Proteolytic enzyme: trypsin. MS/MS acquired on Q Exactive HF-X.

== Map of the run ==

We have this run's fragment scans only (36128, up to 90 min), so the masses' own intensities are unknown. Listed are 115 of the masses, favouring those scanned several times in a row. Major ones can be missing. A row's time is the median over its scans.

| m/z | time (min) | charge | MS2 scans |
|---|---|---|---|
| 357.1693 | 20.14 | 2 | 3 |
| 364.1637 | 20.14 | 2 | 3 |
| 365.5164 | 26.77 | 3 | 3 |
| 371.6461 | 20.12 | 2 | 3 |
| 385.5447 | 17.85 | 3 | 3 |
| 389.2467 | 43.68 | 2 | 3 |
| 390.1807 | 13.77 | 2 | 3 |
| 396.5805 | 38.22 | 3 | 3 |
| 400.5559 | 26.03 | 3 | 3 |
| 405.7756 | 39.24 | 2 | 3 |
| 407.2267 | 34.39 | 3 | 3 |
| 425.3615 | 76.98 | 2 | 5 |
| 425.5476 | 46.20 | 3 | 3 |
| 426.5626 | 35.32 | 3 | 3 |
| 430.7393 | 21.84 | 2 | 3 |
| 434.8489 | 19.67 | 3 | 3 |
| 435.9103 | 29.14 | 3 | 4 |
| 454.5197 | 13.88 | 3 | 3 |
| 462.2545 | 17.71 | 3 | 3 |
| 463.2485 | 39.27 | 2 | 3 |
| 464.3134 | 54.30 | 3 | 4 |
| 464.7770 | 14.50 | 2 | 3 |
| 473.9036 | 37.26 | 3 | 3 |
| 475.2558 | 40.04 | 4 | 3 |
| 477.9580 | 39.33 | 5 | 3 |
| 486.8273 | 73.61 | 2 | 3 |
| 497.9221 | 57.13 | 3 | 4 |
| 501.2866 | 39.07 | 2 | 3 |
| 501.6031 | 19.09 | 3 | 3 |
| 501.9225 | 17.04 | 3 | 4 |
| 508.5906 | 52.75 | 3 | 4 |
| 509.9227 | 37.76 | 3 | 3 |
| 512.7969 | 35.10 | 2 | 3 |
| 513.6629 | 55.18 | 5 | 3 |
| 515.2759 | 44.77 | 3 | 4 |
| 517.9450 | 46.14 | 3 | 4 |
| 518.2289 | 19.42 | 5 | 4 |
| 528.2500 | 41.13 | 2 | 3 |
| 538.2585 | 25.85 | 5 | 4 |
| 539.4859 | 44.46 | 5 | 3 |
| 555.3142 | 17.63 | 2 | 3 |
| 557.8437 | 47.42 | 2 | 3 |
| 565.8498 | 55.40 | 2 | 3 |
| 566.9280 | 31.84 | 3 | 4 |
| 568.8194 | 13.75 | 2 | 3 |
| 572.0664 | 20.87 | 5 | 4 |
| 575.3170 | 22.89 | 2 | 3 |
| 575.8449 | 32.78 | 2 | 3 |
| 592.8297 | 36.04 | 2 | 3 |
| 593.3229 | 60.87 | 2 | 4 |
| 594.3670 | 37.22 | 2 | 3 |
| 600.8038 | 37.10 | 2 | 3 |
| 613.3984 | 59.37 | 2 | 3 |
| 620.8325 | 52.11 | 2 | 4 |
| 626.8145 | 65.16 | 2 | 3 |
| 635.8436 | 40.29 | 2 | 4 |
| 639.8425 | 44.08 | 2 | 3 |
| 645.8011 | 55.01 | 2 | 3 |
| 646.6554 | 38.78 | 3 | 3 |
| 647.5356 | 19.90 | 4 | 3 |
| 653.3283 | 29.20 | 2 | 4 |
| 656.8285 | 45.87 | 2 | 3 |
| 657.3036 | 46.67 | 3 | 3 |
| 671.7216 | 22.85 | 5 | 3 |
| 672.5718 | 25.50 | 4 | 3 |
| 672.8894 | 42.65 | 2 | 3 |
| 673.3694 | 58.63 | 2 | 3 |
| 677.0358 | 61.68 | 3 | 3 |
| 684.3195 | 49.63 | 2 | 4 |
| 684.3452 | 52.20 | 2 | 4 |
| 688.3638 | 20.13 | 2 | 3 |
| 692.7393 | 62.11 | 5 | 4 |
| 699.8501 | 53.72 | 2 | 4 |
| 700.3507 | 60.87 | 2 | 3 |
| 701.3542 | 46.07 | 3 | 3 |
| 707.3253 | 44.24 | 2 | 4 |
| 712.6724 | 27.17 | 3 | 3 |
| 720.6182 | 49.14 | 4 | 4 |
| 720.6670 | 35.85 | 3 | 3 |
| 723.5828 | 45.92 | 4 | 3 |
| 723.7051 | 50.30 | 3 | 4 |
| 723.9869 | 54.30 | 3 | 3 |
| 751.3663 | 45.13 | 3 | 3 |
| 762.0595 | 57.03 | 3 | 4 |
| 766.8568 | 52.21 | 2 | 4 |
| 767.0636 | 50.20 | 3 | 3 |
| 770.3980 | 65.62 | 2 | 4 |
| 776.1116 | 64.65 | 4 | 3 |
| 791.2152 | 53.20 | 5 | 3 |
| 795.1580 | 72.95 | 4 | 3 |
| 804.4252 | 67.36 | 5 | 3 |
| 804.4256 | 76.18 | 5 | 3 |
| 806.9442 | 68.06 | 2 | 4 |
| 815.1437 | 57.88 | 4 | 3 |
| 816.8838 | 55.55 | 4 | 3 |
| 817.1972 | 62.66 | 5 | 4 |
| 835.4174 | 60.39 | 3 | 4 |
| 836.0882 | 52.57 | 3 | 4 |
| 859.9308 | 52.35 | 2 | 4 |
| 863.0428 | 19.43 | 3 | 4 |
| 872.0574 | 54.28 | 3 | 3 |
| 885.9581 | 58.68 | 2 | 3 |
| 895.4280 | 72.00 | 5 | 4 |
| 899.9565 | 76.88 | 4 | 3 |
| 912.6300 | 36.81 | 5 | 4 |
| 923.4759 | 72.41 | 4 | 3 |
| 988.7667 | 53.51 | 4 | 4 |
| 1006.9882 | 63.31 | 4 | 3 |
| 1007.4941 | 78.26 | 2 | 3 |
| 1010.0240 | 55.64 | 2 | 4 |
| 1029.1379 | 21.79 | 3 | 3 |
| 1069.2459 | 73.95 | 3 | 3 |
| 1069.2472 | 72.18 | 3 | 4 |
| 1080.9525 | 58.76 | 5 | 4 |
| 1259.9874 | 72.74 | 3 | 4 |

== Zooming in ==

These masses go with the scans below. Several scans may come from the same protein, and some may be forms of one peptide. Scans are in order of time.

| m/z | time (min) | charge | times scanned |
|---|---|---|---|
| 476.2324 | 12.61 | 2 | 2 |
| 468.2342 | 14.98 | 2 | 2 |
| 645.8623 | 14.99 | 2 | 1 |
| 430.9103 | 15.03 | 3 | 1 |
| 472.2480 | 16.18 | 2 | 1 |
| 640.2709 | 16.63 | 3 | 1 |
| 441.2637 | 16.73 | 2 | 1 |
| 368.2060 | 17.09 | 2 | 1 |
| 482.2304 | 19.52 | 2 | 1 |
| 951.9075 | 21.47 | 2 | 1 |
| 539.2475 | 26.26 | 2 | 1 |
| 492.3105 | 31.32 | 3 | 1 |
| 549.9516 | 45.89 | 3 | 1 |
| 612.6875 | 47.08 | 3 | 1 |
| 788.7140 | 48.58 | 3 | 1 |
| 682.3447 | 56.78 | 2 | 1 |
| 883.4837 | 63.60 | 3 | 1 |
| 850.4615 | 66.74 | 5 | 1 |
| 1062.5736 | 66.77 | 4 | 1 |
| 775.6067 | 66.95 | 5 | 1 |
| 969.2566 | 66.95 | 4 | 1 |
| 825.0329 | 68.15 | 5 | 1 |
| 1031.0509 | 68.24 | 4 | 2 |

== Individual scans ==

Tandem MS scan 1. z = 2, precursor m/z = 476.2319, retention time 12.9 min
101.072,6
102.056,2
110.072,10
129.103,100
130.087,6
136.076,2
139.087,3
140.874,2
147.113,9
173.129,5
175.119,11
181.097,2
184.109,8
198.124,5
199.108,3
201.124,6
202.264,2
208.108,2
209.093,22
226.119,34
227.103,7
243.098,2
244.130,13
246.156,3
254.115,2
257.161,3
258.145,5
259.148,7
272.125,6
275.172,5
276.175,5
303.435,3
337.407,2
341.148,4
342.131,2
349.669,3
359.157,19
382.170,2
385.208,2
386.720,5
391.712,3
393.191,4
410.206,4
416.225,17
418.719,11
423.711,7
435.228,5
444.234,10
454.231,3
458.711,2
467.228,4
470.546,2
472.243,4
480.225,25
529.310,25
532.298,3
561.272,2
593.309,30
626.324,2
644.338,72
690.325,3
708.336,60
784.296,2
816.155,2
Rank 1: DKDLSM(+15.99)AR - near certain, 99%
Ions assigned: y1 175.119 | b2-H2O 226.119 | b2-NH3 227.103 | b2 244.130 | y2 246.156 | b3-H2O 341.148 | b3-NH3 342.131 | b3 359.157 | y7-CH4SO++ 386.720 | y3 393.191 | y7-NH3++ 410.206 | y4-CH4SO 416.225 | y7++ 418.719 | prec-CH4SO++ 444.234 | b4-H2O 454.231 | prec-H2O++ 467.228 | b4 472.243 | y4 480.225 | y5-CH4SO 529.310 | y5 593.309 | y6-CH4SO 644.338 | y6-H2O 690.325 | y6 708.336

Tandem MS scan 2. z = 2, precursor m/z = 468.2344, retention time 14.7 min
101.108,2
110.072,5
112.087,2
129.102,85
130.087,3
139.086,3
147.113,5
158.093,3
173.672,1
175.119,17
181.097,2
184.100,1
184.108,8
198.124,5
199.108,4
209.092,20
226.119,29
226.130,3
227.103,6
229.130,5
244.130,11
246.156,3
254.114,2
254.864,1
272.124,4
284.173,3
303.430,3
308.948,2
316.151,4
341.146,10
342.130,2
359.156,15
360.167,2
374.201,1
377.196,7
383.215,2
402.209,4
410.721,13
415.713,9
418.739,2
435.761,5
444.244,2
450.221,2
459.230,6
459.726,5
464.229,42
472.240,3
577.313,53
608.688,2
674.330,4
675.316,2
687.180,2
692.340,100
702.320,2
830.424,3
Relative to scan 1, this peptide measures about 16.00 Da lighter. Recurring here: scan 1's b2, b3, b4, y1 and y2. Moved by the same mass, divided by the ion's charge: that scan's y3 to 377.196, y4 to 464.229, y5 to 577.313, y6 to 692.340, y7++ to 410.721.
Rank 1: DKDLSMAR - near certain, 99%
Ions assigned: immonium K 101.108 | immonium R-NH3 112.087 | y1-NH3 158.093 | y1 175.119 | b2-H2O 226.119 | b2-NH3 227.103 | y2-NH3 229.130 | b2 244.130 | y2 246.156 | internal-DLS 316.151 | b3-H2O 341.146 | b3-NH3 342.130 | b3 359.156 | y3-NH3 360.167 | y3 377.196 | y7-NH3++ 402.209 | y7++ 410.721 | a4 444.244 | prec-H2O++ 459.230 | prec-NH3++ 459.726 | y4 464.229 | b4 472.240 | y5 577.313 | y6-H2O 674.330 | y6-NH3 675.316 | y6 692.340

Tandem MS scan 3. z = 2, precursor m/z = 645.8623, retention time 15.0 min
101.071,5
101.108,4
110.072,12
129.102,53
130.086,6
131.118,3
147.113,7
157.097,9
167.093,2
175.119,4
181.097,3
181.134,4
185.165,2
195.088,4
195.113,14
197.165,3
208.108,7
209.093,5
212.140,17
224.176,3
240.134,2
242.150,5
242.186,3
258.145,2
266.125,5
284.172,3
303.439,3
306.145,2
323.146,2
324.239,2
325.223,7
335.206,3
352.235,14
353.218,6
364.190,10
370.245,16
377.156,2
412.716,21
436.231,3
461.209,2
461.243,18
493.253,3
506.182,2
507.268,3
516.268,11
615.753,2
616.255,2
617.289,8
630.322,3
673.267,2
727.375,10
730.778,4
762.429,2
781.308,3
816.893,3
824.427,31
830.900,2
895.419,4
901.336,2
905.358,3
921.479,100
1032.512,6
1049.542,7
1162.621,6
Rank 1: KIQPPPPQTER - near certain, 99%
Ions assigned: immonium Q 101.071 | a1 101.108 | y1 175.119 | internal-PP 195.113 | b2-H2O 224.176 | internal-IQ 242.150 | b2 242.186 | b3-H2O 352.235 | b3-NH3 353.218 | y6++ 364.190 | b3 370.245 | y7++ 412.716 | y8++ 461.243 | y9-H2O++ 516.268 | y5 630.322 | y6 727.375 | y7 824.427 | y8 921.479 | y9-NH3 1032.512 | y9 1049.542 | y10 1162.621

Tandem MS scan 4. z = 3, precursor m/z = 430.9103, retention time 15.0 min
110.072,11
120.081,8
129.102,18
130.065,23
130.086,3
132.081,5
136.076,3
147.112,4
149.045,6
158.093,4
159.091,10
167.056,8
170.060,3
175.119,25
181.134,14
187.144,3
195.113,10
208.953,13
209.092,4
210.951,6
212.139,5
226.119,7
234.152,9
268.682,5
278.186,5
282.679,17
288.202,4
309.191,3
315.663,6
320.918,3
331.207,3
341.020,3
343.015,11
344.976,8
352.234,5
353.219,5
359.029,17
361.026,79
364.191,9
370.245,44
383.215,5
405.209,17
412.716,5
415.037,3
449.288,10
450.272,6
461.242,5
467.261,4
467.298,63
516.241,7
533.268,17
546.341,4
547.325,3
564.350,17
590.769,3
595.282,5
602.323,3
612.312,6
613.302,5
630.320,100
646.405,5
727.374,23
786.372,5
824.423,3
The same neutral mass as scan 3, at another charge and at about the same time. Recurring here: scan 3's b3, y1, y5, y6, y6++, y7, y7++ and y8++.
Rank 1: KIQPPPPQTER - near certain, 99%
Ions assigned: y1-NH3 158.093 | y1 175.119 | internal-PP 195.113 | internal-QP 226.119 | b4++ 234.152 | b5++ 282.679 | y5++ 315.663 | b6++ 331.207 | b3-H2O 352.234 | b3-NH3 353.219 | y6++ 364.191 | b3 370.245 | y3 405.209 | y7++ 412.716 | b4-H2O 449.288 | b4-NH3 450.272 | y8++ 461.242 | b4 467.298 | y4-NH3 516.241 | y4 533.268 | b5-H2O 546.341 | b5-NH3 547.325 | b5 564.350 | y5-H2O 612.312 | y5 630.320 | y6 727.374 | y7 824.423

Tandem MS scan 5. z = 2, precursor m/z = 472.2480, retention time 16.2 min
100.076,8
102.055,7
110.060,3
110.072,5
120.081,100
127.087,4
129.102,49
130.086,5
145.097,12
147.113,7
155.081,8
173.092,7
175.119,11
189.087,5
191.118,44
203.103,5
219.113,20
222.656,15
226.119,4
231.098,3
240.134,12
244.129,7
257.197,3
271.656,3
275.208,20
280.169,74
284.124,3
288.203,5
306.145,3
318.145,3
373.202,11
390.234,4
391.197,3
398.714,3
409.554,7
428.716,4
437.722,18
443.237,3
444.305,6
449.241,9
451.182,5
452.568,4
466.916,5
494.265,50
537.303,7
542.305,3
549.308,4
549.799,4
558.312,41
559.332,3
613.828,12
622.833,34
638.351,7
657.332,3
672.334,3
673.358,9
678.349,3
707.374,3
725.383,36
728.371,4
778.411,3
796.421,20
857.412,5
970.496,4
Rank 1: FASTFDKK - near certain, 99%
Ions assigned: immonium F 120.081 | y1-H2O 129.102 | y1-NH3 130.086 | y1 147.113 | a2 191.118 | b2 219.113 | y2-H2O 257.197 | y2 275.208 | b3 306.145 | y3 390.234 | internal-FDK 391.197 | y7++ 398.714 | internal-STFD 451.182 | y4 537.303 | y5 638.351 | y6-H2O 707.374 | y6 725.383 | y7-H2O 778.411 | y7 796.421

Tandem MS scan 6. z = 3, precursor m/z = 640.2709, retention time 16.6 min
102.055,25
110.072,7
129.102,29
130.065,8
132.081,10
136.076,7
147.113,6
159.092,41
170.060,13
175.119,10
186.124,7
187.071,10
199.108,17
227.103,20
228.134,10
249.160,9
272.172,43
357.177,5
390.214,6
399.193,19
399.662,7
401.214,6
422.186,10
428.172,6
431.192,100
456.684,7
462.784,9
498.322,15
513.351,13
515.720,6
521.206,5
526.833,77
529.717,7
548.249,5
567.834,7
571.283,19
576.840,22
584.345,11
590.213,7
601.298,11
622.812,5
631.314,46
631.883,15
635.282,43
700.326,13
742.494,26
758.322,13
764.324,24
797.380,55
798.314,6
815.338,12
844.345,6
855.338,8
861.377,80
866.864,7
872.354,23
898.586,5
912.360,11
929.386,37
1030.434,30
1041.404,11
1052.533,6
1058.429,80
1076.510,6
Rank 1: WGQRDDGGGEPESM(+15.99)EPR - near certain, 99%
Ions assigned: immonium E 102.055 | immonium W 159.092 | y1 175.119 | internal-GE 187.071 | internal-EP-CO 199.108 | internal-EP 227.103 | y2 272.172 | y7-CH4SO++ 399.193 | b7-NH3++ 399.662 | y3 401.214 | y7-H2O++ 422.186 | b8-NH3++ 428.172 | y7++ 431.192 | b9-NH3++ 456.684 | b10-NH3++ 521.206 | b10++ 529.717 | y4 548.249 | y5-CH4SO 571.283 | internal-PESM(+15.99)E 590.213 | y5 635.282 | y6-CH4SO 700.326 | b6 758.322 | y6 764.324 | y7-CH4SO 797.380 | b7-NH3 798.314 | b7 815.338 | y7-NH3 844.345 | b8-NH3 855.338 | y7 861.377 | y16++ 866.864 | b9-NH3 912.360 | b9 929.386 | a10 1030.434 | b10-NH3 1041.404 | b10 1058.429

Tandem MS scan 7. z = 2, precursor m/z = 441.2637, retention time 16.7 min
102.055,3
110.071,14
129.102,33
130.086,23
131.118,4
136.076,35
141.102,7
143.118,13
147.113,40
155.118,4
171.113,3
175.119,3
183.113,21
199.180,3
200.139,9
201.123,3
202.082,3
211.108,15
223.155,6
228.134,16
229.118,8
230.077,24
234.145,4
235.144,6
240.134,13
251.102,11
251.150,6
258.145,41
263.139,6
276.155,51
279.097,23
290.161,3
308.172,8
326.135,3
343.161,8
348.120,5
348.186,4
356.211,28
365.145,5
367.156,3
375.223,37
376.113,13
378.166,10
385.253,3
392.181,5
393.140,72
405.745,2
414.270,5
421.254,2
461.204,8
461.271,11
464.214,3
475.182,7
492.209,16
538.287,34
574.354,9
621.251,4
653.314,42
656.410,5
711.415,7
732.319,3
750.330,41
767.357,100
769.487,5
Rank 1: AVHILNSK - near certain, 99%
Ions assigned: immonium H 110.071 | y1-H2O 129.102 | y1-NH3 130.086 | a2 143.118 | y1 147.113 | b2 171.113 | y2 234.145 | b3-H2O 290.161 | b3 308.172 | y3 348.186 | y6++ 356.211 | y7++ 405.745 | b4 421.254 | y4 461.271 | y5 574.354 | y6 711.415

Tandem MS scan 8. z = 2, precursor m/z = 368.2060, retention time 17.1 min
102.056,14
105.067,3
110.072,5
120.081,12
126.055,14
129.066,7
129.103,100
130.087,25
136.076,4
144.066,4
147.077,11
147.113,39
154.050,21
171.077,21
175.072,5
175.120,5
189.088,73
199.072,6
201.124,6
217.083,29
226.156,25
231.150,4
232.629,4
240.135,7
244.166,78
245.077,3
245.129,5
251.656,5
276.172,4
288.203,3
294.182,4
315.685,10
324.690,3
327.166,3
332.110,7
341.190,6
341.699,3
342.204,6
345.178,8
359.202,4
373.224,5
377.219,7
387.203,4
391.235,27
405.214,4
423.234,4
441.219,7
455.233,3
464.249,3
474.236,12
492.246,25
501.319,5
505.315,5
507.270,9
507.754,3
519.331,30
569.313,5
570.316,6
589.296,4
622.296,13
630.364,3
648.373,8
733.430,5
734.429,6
Rank 1: SVASFPK - likely, 80%
Ions assigned: immonium F 120.081 | y1-H2O 129.103 | y1-NH3 130.087 | y1 147.113 | y2-H2O 226.156 | b3-H2O 240.135 | y2 244.166 | y6-H2O++ 315.685 | y6++ 324.690 | b4-H2O 327.166 | b4 345.178 | prec-H2O++ 359.202 | y3-H2O 373.224 | y3 391.235 | internal-VASF 405.214 | a5 464.249 | b5-H2O 474.236 | b5 492.246 | b6 589.296 | y6-H2O 630.364 | y6 648.373

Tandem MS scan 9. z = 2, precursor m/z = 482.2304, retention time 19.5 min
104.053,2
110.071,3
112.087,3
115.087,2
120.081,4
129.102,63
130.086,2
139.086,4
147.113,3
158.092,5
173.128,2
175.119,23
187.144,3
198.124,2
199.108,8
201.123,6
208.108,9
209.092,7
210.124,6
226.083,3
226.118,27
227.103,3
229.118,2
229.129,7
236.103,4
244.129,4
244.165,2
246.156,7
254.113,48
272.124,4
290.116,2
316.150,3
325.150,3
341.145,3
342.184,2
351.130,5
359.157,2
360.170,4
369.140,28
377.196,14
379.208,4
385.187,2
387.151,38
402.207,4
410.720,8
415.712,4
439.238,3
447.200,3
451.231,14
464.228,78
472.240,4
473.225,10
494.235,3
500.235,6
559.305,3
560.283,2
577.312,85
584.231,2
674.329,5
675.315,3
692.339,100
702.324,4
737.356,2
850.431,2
Against scan 2, the neutral mass is about 27.99 Da heavier. The peaks in common include scan 2's y1, y2, y3, y4, y5, y6 and y7++. Shifted by that mass: scan 2's b2 to 272.124, b3 to 387.151, b4 to 500.235.
Rank 1: (+27.99)-DKDLSMAR - very likely, 90%
Ions assigned: immonium M 104.053 | immonium R-NH3 112.087 | y1-NH3 158.092 | internal-LS-CO 173.128 | y1 175.119 | internal-LS 201.123 | internal-DL 229.118 | y2-NH3 229.129 | a2 244.129 | y2 246.156 | b2-H2O 254.113 | b2 272.124 | internal-SMA 290.116 | internal-DLS 316.150 | a3 359.157 | y3-NH3 360.170 | b3-H2O 369.140 | y3 377.196 | b3 387.151 | y7-NH3++ 402.207 | y7++ 410.720 | y4-NH3 447.200 | y4 464.228 | a4 472.240 | prec-H2O++ 473.225 | b4 500.235 | y5-H2O 559.305 | y5-NH3 560.283 | y5 577.312 | y6-H2O 674.329 | y6-NH3 675.315 | y6 692.339

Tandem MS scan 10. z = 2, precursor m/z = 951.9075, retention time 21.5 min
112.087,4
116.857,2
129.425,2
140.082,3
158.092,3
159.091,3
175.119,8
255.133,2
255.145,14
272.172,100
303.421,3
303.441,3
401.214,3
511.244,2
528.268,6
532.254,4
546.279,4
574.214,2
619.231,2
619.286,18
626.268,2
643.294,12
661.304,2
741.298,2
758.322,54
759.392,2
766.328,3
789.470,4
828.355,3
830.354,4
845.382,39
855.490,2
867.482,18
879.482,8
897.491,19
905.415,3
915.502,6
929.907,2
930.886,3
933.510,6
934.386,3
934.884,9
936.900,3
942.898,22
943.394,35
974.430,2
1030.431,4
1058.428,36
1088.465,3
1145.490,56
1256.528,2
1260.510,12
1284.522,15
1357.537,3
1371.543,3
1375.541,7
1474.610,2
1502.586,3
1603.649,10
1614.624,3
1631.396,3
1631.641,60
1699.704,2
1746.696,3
Against scan 6, this peptide measures about 15.99 Da lighter. Shared peaks include scan 6's b6, b10, y1, y2 and y3. Moved by the same mass: scan 6's y4 to 532.254, y5 to 619.286, y7 to 845.382.
Rank 1: WGQRDDGGGEPESMEPR - near certain, 99%
Ions assigned: immonium R-NH3 112.087 | y1-NH3 158.092 | immonium W 159.091 | y1 175.119 | y2-NH3 255.145 | y2 272.172 | y3 401.214 | b4-NH3 511.244 | b4 528.268 | y4 532.254 | internal-PESME 574.214 | y5 619.286 | b5-NH3 626.268 | b5 643.294 | b6-NH3 741.298 | b6 758.322 | y14++ 766.328 | y7-NH3 828.355 | y15++ 830.354 | y7 845.382 | prec-H2O++ 942.898 | prec-NH3++ 943.394 | y8 974.430 | a10 1030.431 | b10 1058.428 | y10 1088.465 | y11 1145.490 | a12 1256.528 | y12 1260.510 | b12 1284.522 | y13-H2O 1357.537 | b13 1371.543 | y13 1375.541 | a14 1474.610 | b14 1502.586 | a15 1603.649 | b15-NH3 1614.624 | b15 1631.641 | y16-NH3 1699.704

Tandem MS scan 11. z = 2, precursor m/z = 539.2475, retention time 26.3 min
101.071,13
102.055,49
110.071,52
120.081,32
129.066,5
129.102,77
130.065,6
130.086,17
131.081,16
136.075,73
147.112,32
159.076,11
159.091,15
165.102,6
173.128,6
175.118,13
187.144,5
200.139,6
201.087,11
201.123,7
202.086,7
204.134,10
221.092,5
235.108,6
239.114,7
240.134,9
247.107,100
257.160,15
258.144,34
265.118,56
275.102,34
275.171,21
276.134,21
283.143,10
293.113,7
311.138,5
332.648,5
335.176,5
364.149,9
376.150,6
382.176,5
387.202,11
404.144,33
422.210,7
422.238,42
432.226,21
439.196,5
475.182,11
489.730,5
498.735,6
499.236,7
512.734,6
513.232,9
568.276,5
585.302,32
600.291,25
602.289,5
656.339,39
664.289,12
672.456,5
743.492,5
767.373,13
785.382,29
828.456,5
Rank 1: EYEAYFQK - near certain, 99%
Ions assigned: immonium Q 101.071 | a1 102.055 | immonium F 120.081 | y1-H2O 129.102 | y1-NH3 130.086 | immonium Y 136.075 | y1 147.112 | internal-EA 201.087 | internal-AY 235.108 | y2-H2O 257.160 | y2-NH3 258.144 | a2 265.118 | b2-H2O 275.102 | y2 275.171 | internal-FQ 276.134 | internal-YF-CO 283.143 | b2 293.113 | internal-YF 311.138 | internal-YEA 364.149 | internal-AYF 382.176 | b3-H2O 404.144 | y3 422.238 | internal-YFQ 439.196 | b4-H2O 475.182 | y4-NH3 568.276 | y4 585.302 | y5 656.339 | y6-H2O 767.373 | y6 785.382

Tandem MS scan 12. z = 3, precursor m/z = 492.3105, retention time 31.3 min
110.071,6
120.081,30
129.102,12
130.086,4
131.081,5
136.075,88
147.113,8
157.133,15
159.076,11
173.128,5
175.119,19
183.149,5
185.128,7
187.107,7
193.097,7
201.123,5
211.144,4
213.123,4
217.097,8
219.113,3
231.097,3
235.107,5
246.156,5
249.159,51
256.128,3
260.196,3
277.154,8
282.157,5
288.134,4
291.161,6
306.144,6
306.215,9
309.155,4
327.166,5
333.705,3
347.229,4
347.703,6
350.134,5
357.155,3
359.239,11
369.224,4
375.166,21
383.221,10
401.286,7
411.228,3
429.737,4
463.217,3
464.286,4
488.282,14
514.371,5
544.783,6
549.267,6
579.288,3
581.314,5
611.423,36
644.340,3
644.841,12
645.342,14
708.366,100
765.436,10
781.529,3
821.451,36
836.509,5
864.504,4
Rank 1: RHTK(+58.01)LAVPIILR - likely, 70%
Ions assigned: immonium H 110.071 | y1 175.119 | b4-H2O++ 282.157 | b4++ 291.161 | y5++ 306.215 | b5++ 347.703 | b6++ 383.221 | y3 401.286 | y4 514.371 | b4 581.314 | y5 611.423 | b6 765.436 | y7 781.529 | a7 836.509 | b7 864.504

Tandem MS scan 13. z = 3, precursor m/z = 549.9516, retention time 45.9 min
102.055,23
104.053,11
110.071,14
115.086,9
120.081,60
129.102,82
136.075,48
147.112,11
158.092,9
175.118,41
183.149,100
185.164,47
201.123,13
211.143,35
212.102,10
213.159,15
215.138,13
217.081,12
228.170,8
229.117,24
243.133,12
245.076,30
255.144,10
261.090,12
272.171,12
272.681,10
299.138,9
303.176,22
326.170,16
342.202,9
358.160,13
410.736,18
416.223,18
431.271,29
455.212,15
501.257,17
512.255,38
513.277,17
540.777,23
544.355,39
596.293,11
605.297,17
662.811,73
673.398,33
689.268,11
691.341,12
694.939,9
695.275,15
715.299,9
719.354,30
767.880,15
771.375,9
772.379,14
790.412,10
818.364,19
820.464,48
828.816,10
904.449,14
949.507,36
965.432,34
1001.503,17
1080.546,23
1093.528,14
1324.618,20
Rank 1: LPIDEMEFELKQR - near certain, 99%
Ions assigned: immonium E 102.055 | immonium M 104.053 | immonium F 120.081 | y1-NH3 158.092 | y1 175.118 | a2 183.149 | internal-ID-CO 201.123 | b2 211.143 | internal-EL-CO 215.138 | internal-DE-CO 217.081 | internal-ID 229.117 | internal-EL 243.133 | internal-DE 245.076 | internal-EM 261.090 | y4++ 272.681 | y2 303.176 | internal-PID 326.170 | internal-IDE 358.160 | y6++ 410.736 | y3 431.271 | internal-PIDE 455.212 | y12+++ 512.255 | y8++ 540.777 | y4 544.355 | y9-H2O++ 596.293 | y9++ 605.297 | y10++ 662.811 | y5 673.398 | internal-PIDEME 715.299 | y11++ 719.354 | y12++ 767.880 | y6 820.464 | y7 949.507 | y8 1080.546 | y10 1324.618

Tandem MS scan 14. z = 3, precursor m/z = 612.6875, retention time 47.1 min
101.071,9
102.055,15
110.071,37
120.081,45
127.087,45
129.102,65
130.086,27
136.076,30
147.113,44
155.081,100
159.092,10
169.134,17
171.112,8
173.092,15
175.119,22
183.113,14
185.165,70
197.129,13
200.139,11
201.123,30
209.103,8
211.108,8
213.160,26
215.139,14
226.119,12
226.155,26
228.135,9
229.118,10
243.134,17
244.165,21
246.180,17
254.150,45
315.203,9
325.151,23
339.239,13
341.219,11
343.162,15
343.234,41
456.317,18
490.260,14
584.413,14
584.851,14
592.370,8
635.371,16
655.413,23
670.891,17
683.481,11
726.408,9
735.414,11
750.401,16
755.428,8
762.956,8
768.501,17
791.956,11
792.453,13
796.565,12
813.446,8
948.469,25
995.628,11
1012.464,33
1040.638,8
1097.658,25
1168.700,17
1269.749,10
Rank 1: GPVLEATAGDELVKLPVK - near certain, 99%
Ions assigned: immonium E 102.055 | a2 127.087 | y1-H2O 129.102 | y1-NH3 130.086 | y1 147.113 | b2 155.081 | internal-PV-CO 169.134 | internal-AT 173.092 | internal-VL-CO 185.165 | internal-PV 197.129 | internal-VL 213.160 | internal-LE-CO 215.139 | a3 226.155 | internal-LE 243.134 | y2 246.180 | b3 254.150 | internal-KLP 339.239 | y3 343.234 | y4 456.317 | y5 584.413 | y11++ 584.851 | y12++ 635.371 | y13++ 670.891 | y6 683.481 | y14-H2O++ 726.408 | y14++ 735.414 | y15++ 791.956 | y15++ 13C 792.453 | y7 796.565 | y9 1040.638 | y10 1097.658 | y11 1168.700 | y12 1269.749
Looks chimeric with: EVNLIIQVAPK (2+), giving b2 229.118 | y2 244.165 | y3 315.203 | b3 343.162 | y6 655.413 | y7 768.501 | y9 995.628

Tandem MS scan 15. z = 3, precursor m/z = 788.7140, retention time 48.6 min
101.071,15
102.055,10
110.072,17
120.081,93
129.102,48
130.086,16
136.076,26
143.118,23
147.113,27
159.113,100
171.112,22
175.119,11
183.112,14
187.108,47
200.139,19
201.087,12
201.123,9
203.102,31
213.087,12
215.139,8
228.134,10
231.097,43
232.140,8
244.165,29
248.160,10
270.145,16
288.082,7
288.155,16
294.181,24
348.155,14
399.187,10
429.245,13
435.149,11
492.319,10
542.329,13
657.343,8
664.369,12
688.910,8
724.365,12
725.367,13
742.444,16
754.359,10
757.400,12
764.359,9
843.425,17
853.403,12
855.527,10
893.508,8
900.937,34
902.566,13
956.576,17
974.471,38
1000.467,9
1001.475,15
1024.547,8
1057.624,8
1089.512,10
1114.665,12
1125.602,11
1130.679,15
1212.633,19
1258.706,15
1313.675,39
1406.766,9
Rank 1: SVTEFN(+0.98)GDTVTSTMTKGDVVFK - near certain, 99%
Ions assigned: immonium E 102.055 | immonium F 120.081 | y1-H2O 129.102 | y1-NH3 130.086 | y1 147.113 | a2 159.113 | internal-VT-H2O 183.112 | b2 187.108 | internal-VT 201.123 | internal-TE-CO 203.102 | internal-TE-H2O 213.087 | internal-TE 231.097 | b3-H2O 270.145 | internal-N(+0.98)GD 288.082 | b3 288.155 | y2 294.181 | b4-H2O 399.187 | internal-FN(+0.98)GD 435.149 | y4 492.319 | y12++ 657.343 | y6 664.369 | y14++ 757.400 | y16++ 843.425 | y8 893.508 | y17++ 900.937 | y18++ 974.471 | y9 1024.547 | y20++ 1089.512 | y10 1125.602 | y11 1212.633 | y12 1313.675

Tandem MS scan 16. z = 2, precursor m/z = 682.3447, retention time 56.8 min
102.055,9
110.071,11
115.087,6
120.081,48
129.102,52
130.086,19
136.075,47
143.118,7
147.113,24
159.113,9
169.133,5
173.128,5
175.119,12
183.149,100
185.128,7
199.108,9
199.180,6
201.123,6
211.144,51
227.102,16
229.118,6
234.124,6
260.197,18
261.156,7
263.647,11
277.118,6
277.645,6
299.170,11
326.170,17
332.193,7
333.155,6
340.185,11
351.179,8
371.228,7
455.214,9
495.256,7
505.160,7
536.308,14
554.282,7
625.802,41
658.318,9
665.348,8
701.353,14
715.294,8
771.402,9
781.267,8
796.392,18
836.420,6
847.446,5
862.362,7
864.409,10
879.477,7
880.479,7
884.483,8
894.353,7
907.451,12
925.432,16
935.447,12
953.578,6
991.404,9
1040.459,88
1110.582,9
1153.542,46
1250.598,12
Compared with scan 13, the neutral mass is about 284.16 Da lighter. The peaks in common include that scan's b2. Moved by the same mass: scan 13's y3 to 147.113 (y1 here), y4 to 260.197 (y2 here), y6 to 536.308 (y4 here), y7 to 665.348 (y5 here), y8 to 796.392 (y6 here).
Rank 1: LPIDEMEFELK - near certain, 99%
Ions assigned: immonium E 102.055 | immonium F 120.081 | y1-H2O 129.102 | y1-NH3 130.086 | y1 147.113 | a2 183.149 | internal-ID-CO 201.123 | b2 211.144 | internal-ID 229.118 | y2 260.197 | internal-EF 277.118 | internal-PID 326.170 | y3-H2O 371.228 | internal-PIDE 455.214 | internal-DEME 505.160 | y4 536.308 | y10++ 625.802 | y5 665.348 | internal-PIDEME 715.294 | y6 796.392 | y7 925.432 | y8 1040.459 | y9 1153.542 | y10 1250.598

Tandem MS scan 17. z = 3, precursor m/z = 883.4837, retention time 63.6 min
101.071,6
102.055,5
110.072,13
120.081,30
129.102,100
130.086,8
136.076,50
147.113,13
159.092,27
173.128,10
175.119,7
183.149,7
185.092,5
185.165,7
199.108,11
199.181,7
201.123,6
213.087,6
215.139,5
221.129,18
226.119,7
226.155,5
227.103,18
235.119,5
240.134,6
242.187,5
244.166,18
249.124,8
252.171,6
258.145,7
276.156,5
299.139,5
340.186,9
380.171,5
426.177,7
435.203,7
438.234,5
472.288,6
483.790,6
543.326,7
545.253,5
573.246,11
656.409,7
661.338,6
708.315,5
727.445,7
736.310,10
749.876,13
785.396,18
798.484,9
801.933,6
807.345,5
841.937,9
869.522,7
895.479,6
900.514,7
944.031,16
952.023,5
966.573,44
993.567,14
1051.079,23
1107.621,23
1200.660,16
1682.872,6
Rank 1: TFWLDVSHNRLEALPAAALAPLSR - near certain, 99%
Ions assigned: immonium E 102.055 | immonium H 110.072 | immonium F 120.081 | immonium W 159.092 | internal-LS-CO 173.128 | y1 175.119 | internal-LS 201.123 | a2 221.129 | internal-PAA 240.134 | b2 249.124 | b3 435.203 | y4 472.288 | y10++ 483.790 | y5 543.326 | y6 656.409 | y7 727.445 | b12++ 749.876 | b13++ 785.396 | y8 798.484 | b14++ 841.937 | y9 869.522 | y17++ 900.514 | y18++ 944.031 | y10 966.573 | y19++ 993.567 | y20++ 1051.079 | y21++ 1107.621 | y22++ 1200.660 | b14 1682.872

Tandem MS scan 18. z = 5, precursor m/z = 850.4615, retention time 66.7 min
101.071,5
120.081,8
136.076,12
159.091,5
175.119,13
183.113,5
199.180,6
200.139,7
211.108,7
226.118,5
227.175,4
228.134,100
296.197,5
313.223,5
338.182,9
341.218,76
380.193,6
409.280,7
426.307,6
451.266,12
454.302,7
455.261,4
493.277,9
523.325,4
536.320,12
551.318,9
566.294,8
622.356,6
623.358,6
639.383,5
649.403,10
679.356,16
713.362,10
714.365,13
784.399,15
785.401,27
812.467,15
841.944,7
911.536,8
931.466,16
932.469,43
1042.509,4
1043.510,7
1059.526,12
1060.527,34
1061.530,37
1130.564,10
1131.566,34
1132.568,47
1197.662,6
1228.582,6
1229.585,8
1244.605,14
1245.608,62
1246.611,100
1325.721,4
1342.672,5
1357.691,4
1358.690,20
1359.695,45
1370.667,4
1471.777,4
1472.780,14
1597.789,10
Rank 1: IEHLWPQGPSTVDAAFLWDKKLYLIQGTQVYIFLTR selected as M+1 - likely, 80% / IEHLWPQ(+0.98)GPSTVDAAFLWDKKLYLIQGTQVYIFLTR - long shot, 5%
Ions assigned for the first candidate: immonium Q 101.071 | immonium F 120.081 | immonium Y 136.076 | immonium W 159.091 | y1 175.119 | b3 380.193 | b4 493.277 | y4 536.320 | y5 649.403 | b5 679.356 | y6 812.467 | y7 911.536 | y10 1197.662 | b11-NH3 1229.585 | b11 1246.611 | y11 1325.721

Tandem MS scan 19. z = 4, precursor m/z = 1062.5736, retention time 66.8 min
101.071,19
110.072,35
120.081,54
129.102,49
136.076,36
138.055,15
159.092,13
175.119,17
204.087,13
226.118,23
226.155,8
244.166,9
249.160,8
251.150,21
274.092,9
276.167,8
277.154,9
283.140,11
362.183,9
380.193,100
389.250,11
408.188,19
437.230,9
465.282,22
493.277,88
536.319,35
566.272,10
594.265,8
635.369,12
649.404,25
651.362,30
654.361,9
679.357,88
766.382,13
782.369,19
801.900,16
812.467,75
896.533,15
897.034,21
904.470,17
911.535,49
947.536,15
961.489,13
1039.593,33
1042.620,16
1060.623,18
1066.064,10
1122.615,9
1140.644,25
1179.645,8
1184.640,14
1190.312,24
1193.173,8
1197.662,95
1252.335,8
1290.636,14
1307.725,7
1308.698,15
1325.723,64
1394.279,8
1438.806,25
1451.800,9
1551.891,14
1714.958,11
Rank 1: IEHLWPQGPSTVDAAFLWDKKLYLIQGTQVYIFLTR - near certain, 99%
Ions assigned: immonium Q 101.071 | immonium H 110.072 | immonium F 120.081 | immonium Y 136.076 | immonium W 159.092 | y1 175.119 | internal-PQ 226.118 | internal-LY-CO 249.160 | internal-HL 251.150 | y2 276.167 | internal-LY 277.154 | internal-PQG 283.140 | b3-H2O 362.183 | b3 380.193 | y3 389.250 | internal-HLW 437.230 | a4 465.282 | b4 493.277 | y4 536.319 | internal-EHLW 566.272 | y5 649.404 | a5 651.362 | y11-H2O++ 654.361 | b5 679.357 | b14++ 766.382 | b15++ 801.900 | y6 812.467 | b7 904.470 | y7 911.535 | b8 961.489 | y8 1039.593 | y17++ 1042.620 | y9 1140.644 | y10-H2O 1179.645 | y31+++ 1190.312 | y19++ 1193.173 | y10 1197.662 | y32+++ 1252.335 | y11-NH3 1308.698 | y11 1325.723 | y23++ 1394.279 | y12 1438.806 | y24++ 1451.800 | y13 1551.891 | y14 1714.958

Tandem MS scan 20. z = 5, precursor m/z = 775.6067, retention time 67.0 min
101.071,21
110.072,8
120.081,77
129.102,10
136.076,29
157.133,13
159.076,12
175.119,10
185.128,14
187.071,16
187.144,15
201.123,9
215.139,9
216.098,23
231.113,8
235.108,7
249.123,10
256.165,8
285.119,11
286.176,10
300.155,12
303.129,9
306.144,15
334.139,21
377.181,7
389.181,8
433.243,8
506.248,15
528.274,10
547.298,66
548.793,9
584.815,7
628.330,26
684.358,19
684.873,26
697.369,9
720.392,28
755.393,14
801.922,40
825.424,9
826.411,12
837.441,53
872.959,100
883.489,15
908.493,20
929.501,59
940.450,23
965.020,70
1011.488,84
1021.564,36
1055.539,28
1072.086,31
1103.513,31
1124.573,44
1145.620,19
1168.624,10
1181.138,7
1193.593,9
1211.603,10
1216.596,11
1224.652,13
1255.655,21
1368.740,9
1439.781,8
Rank 1: ADIFLHENALSSQSAFTLAIAAYALSLGDKAHPQFR - near certain, 99%
Ions assigned: immonium Q 101.071 | immonium H 110.072 | immonium F 120.081 | immonium Y 136.076 | internal-AL-CO 157.133 | a2 159.076 | y1 175.119 | internal-AL 185.128 | b2 187.071 | internal-TL-CO 187.144 | internal-LS 201.123 | internal-TL 215.139 | internal-SQ 216.098 | internal-FT-H2O 231.113 | internal-AY 235.108 | internal-FT 249.123 | internal-AIA 256.165 | internal-SSQ-H2O 285.119 | internal-TLA 286.176 | b3 300.155 | internal-SSQ 303.129 | internal-SAF 306.144 | internal-AAYA 377.181 | internal-AFTL 433.243 | b9++ 506.248 | y9++ 528.274 | y4 547.298 | y10++ 584.815 | y11++ 628.330 | y5 684.358 | y12++ 684.873 | b6 697.369 | y13++ 720.392 | y6 755.393 | y14++ 801.922 | b7 826.411 | y15++ 837.441 | y16++ 872.959 | y7 883.489 | y17++ 929.501 | b8 940.450 | y18++ 965.020 | b9 1011.488 | y19++ 1021.564 | y9 1055.539 | y20++ 1072.086 | b10 1124.573 | y21++ 1145.620 | y10 1168.624 | y22++ 1181.138 | b11-H2O 1193.593 | b11 1211.603 | y23++ 1224.652 | y11 1255.655 | y12 1368.740 | y13 1439.781

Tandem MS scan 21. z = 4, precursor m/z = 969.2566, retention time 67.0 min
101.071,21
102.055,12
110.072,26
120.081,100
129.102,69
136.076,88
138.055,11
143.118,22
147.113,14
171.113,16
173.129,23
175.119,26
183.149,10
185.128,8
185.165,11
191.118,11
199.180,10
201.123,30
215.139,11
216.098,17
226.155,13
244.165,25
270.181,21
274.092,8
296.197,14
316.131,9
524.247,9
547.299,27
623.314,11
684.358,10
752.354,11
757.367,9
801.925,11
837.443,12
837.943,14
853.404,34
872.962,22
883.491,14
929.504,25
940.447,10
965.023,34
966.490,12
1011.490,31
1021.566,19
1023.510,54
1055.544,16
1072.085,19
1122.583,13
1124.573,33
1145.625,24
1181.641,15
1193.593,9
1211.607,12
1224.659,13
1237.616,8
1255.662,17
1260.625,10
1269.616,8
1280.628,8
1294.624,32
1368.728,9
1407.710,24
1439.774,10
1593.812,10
The same neutral mass as scan 20, at another charge and at about the same time. The peaks in common include scan 20's y15++, y16++, y17++, y18++, y19++, y20++, y21++ and y23++.
Rank 1: ADIFLHENALSSQSAFTLAIAAYALSLGDKAHPQFR - near certain, 98%
Ions assigned: immonium Q 101.071 | immonium E 102.055 | immonium H 110.072 | immonium F 120.081 | immonium Y 136.076 | internal-LG-CO 143.118 | internal-LG 171.113 | internal-LS-CO 173.129 | y1 175.119 | internal-AL 185.128 | internal-LS 201.123 | internal-TL 215.139 | internal-SQ 216.098 | y4 547.299 | y5 684.358 | b14++ 757.367 | y14++ 801.925 | y15++ 837.443 | y15++ 13C 837.943 | y16++ 872.962 | y7 883.491 | y17++ 929.504 | b8 940.447 | y18++ 965.023 | b9 1011.490 | y19++ 1021.566 | y9 1055.544 | y20++ 1072.085 | b10 1124.573 | y21++ 1145.625 | b11-H2O 1193.593 | b11 1211.607 | y23++ 1224.659 | y11 1255.662 | b12-H2O 1280.628 | y12 1368.728 | y13 1439.774

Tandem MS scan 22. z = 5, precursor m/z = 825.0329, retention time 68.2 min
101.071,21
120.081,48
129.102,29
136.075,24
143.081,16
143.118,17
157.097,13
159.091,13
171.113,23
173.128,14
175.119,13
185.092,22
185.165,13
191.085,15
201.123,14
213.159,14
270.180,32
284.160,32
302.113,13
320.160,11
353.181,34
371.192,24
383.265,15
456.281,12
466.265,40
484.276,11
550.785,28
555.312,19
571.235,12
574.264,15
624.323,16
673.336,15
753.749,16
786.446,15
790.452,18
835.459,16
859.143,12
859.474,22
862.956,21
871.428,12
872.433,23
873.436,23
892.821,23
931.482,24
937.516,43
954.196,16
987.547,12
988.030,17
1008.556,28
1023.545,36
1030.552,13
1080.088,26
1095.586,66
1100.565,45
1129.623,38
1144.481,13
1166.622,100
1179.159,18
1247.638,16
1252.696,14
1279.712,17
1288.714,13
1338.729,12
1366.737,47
Rank 1: SMQGGLVGSDETVALTAFVVIALHHGLAVFPEKNSEQLR - very likely, 90%
Ions assigned: immonium Q 101.071 | immonium F 120.081 | y1 175.119 | a2 191.085 | internal-GLV 270.180 | internal-TAF 320.160 | internal-EQL-H2O 353.181 | internal-EQL 371.192 | internal-VVIA 383.265 | y9++ 550.785 | b6 574.264 | y10++ 624.323 | b7 673.336 | y21+++ 786.446 | y22+++ 835.459 | y23+++ 859.143 | y23+++ 13C 859.474 | y15++ 862.956 | y24+++ 892.821 | y16++ 931.482 | y26+++ 954.196 | y17++ 988.030 | y18++ 1023.545 | y19++ 1080.088 | y9 1100.565 | y20++ 1129.623 | b12-H2O 1144.481 | y21++ 1179.159 | y10 1247.638 | y22++ 1252.696 | y23-NH3++ 1279.712 | y24++ 1338.729

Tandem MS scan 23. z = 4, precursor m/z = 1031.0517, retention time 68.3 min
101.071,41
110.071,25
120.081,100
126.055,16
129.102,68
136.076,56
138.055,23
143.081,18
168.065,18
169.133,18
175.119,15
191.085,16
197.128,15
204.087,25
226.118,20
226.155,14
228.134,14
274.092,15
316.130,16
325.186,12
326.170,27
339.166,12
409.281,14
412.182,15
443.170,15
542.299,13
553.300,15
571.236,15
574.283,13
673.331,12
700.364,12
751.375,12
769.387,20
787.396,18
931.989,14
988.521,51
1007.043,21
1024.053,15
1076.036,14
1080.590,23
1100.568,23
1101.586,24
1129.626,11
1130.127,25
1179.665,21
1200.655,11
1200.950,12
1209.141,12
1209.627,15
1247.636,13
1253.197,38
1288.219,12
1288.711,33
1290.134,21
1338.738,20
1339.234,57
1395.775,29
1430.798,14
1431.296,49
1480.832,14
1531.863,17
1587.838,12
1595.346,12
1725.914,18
Same neutral mass as scan 22, at another charge and at about the same time. Recurring here: scan 22's b7, y1, y9, y10, y20++ and y24++.
Rank 1: SMQGGLVGSDETVALTAFVVIALHHGLAVFPEKNSEQLR - very likely, 90%
Ions assigned: immonium Q 101.071 | immonium H 110.071 | immonium F 120.081 | y1 175.119 | a2 191.085 | internal-GGL 228.134 | b5-H2O 443.170 | b7 673.331 | y12-H2O++ 700.364 | y9 1100.568 | y20++ 1129.626 | y20++ 13C 1130.127 | y10 1247.636 | y23++ 1288.219 | y23++ 13C 1288.711 | y24++ 1338.738 | y24++ 13C 1339.234 | y26++ 1430.798 | y14 1587.838

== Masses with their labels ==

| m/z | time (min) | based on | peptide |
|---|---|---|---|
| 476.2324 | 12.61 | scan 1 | DKDLSM(+15.99)AR |
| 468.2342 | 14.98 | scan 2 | DKDLSMAR |
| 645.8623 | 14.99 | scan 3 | KIQPPPPQTER |
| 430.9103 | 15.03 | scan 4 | KIQPPPPQTER |
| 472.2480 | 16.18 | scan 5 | FASTFDKK |
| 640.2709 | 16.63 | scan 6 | WGQRDDGGGEPESM(+15.99)EPR |
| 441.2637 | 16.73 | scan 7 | AVHILNSK |
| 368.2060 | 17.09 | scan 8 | SVASFPK (uncertain) |
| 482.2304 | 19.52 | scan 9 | (+27.99)-DKDLSMAR |
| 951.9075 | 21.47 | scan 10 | WGQRDDGGGEPESMEPR |
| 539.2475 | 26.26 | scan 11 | EYEAYFQK |
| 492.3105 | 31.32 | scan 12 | RHTK(+58.01)LAVPIILR (uncertain) |
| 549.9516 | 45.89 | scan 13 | LPIDEMEFELKQR |
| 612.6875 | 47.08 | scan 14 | GPVLEATAGDELVKLPVK |
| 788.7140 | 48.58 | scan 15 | SVTEFN(+0.98)GDTVTSTMTKGDVVFK |
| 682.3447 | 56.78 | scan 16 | LPIDEMEFELK |
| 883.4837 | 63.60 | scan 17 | TFWLDVSHNRLEALPAAALAPLSR |
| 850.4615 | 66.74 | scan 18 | IEHLWPQGPSTVDAAFLWDKKLYLIQGTQVYIFLTR selected as M+1 (uncertain) |
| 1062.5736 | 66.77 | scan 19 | IEHLWPQGPSTVDAAFLWDKKLYLIQGTQVYIFLTR |
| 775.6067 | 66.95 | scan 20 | ADIFLHENALSSQSAFTLAIAAYALSLGDKAHPQFR |
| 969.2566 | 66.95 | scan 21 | ADIFLHENALSSQSAFTLAIAAYALSLGDKAHPQFR |
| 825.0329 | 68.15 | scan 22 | SMQGGLVGSDETVALTAFVVIALHHGLAVFPEKNSEQLR |
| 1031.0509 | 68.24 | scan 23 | SMQGGLVGSDETVALTAFVVIALHHGLAVFPEKNSEQLR |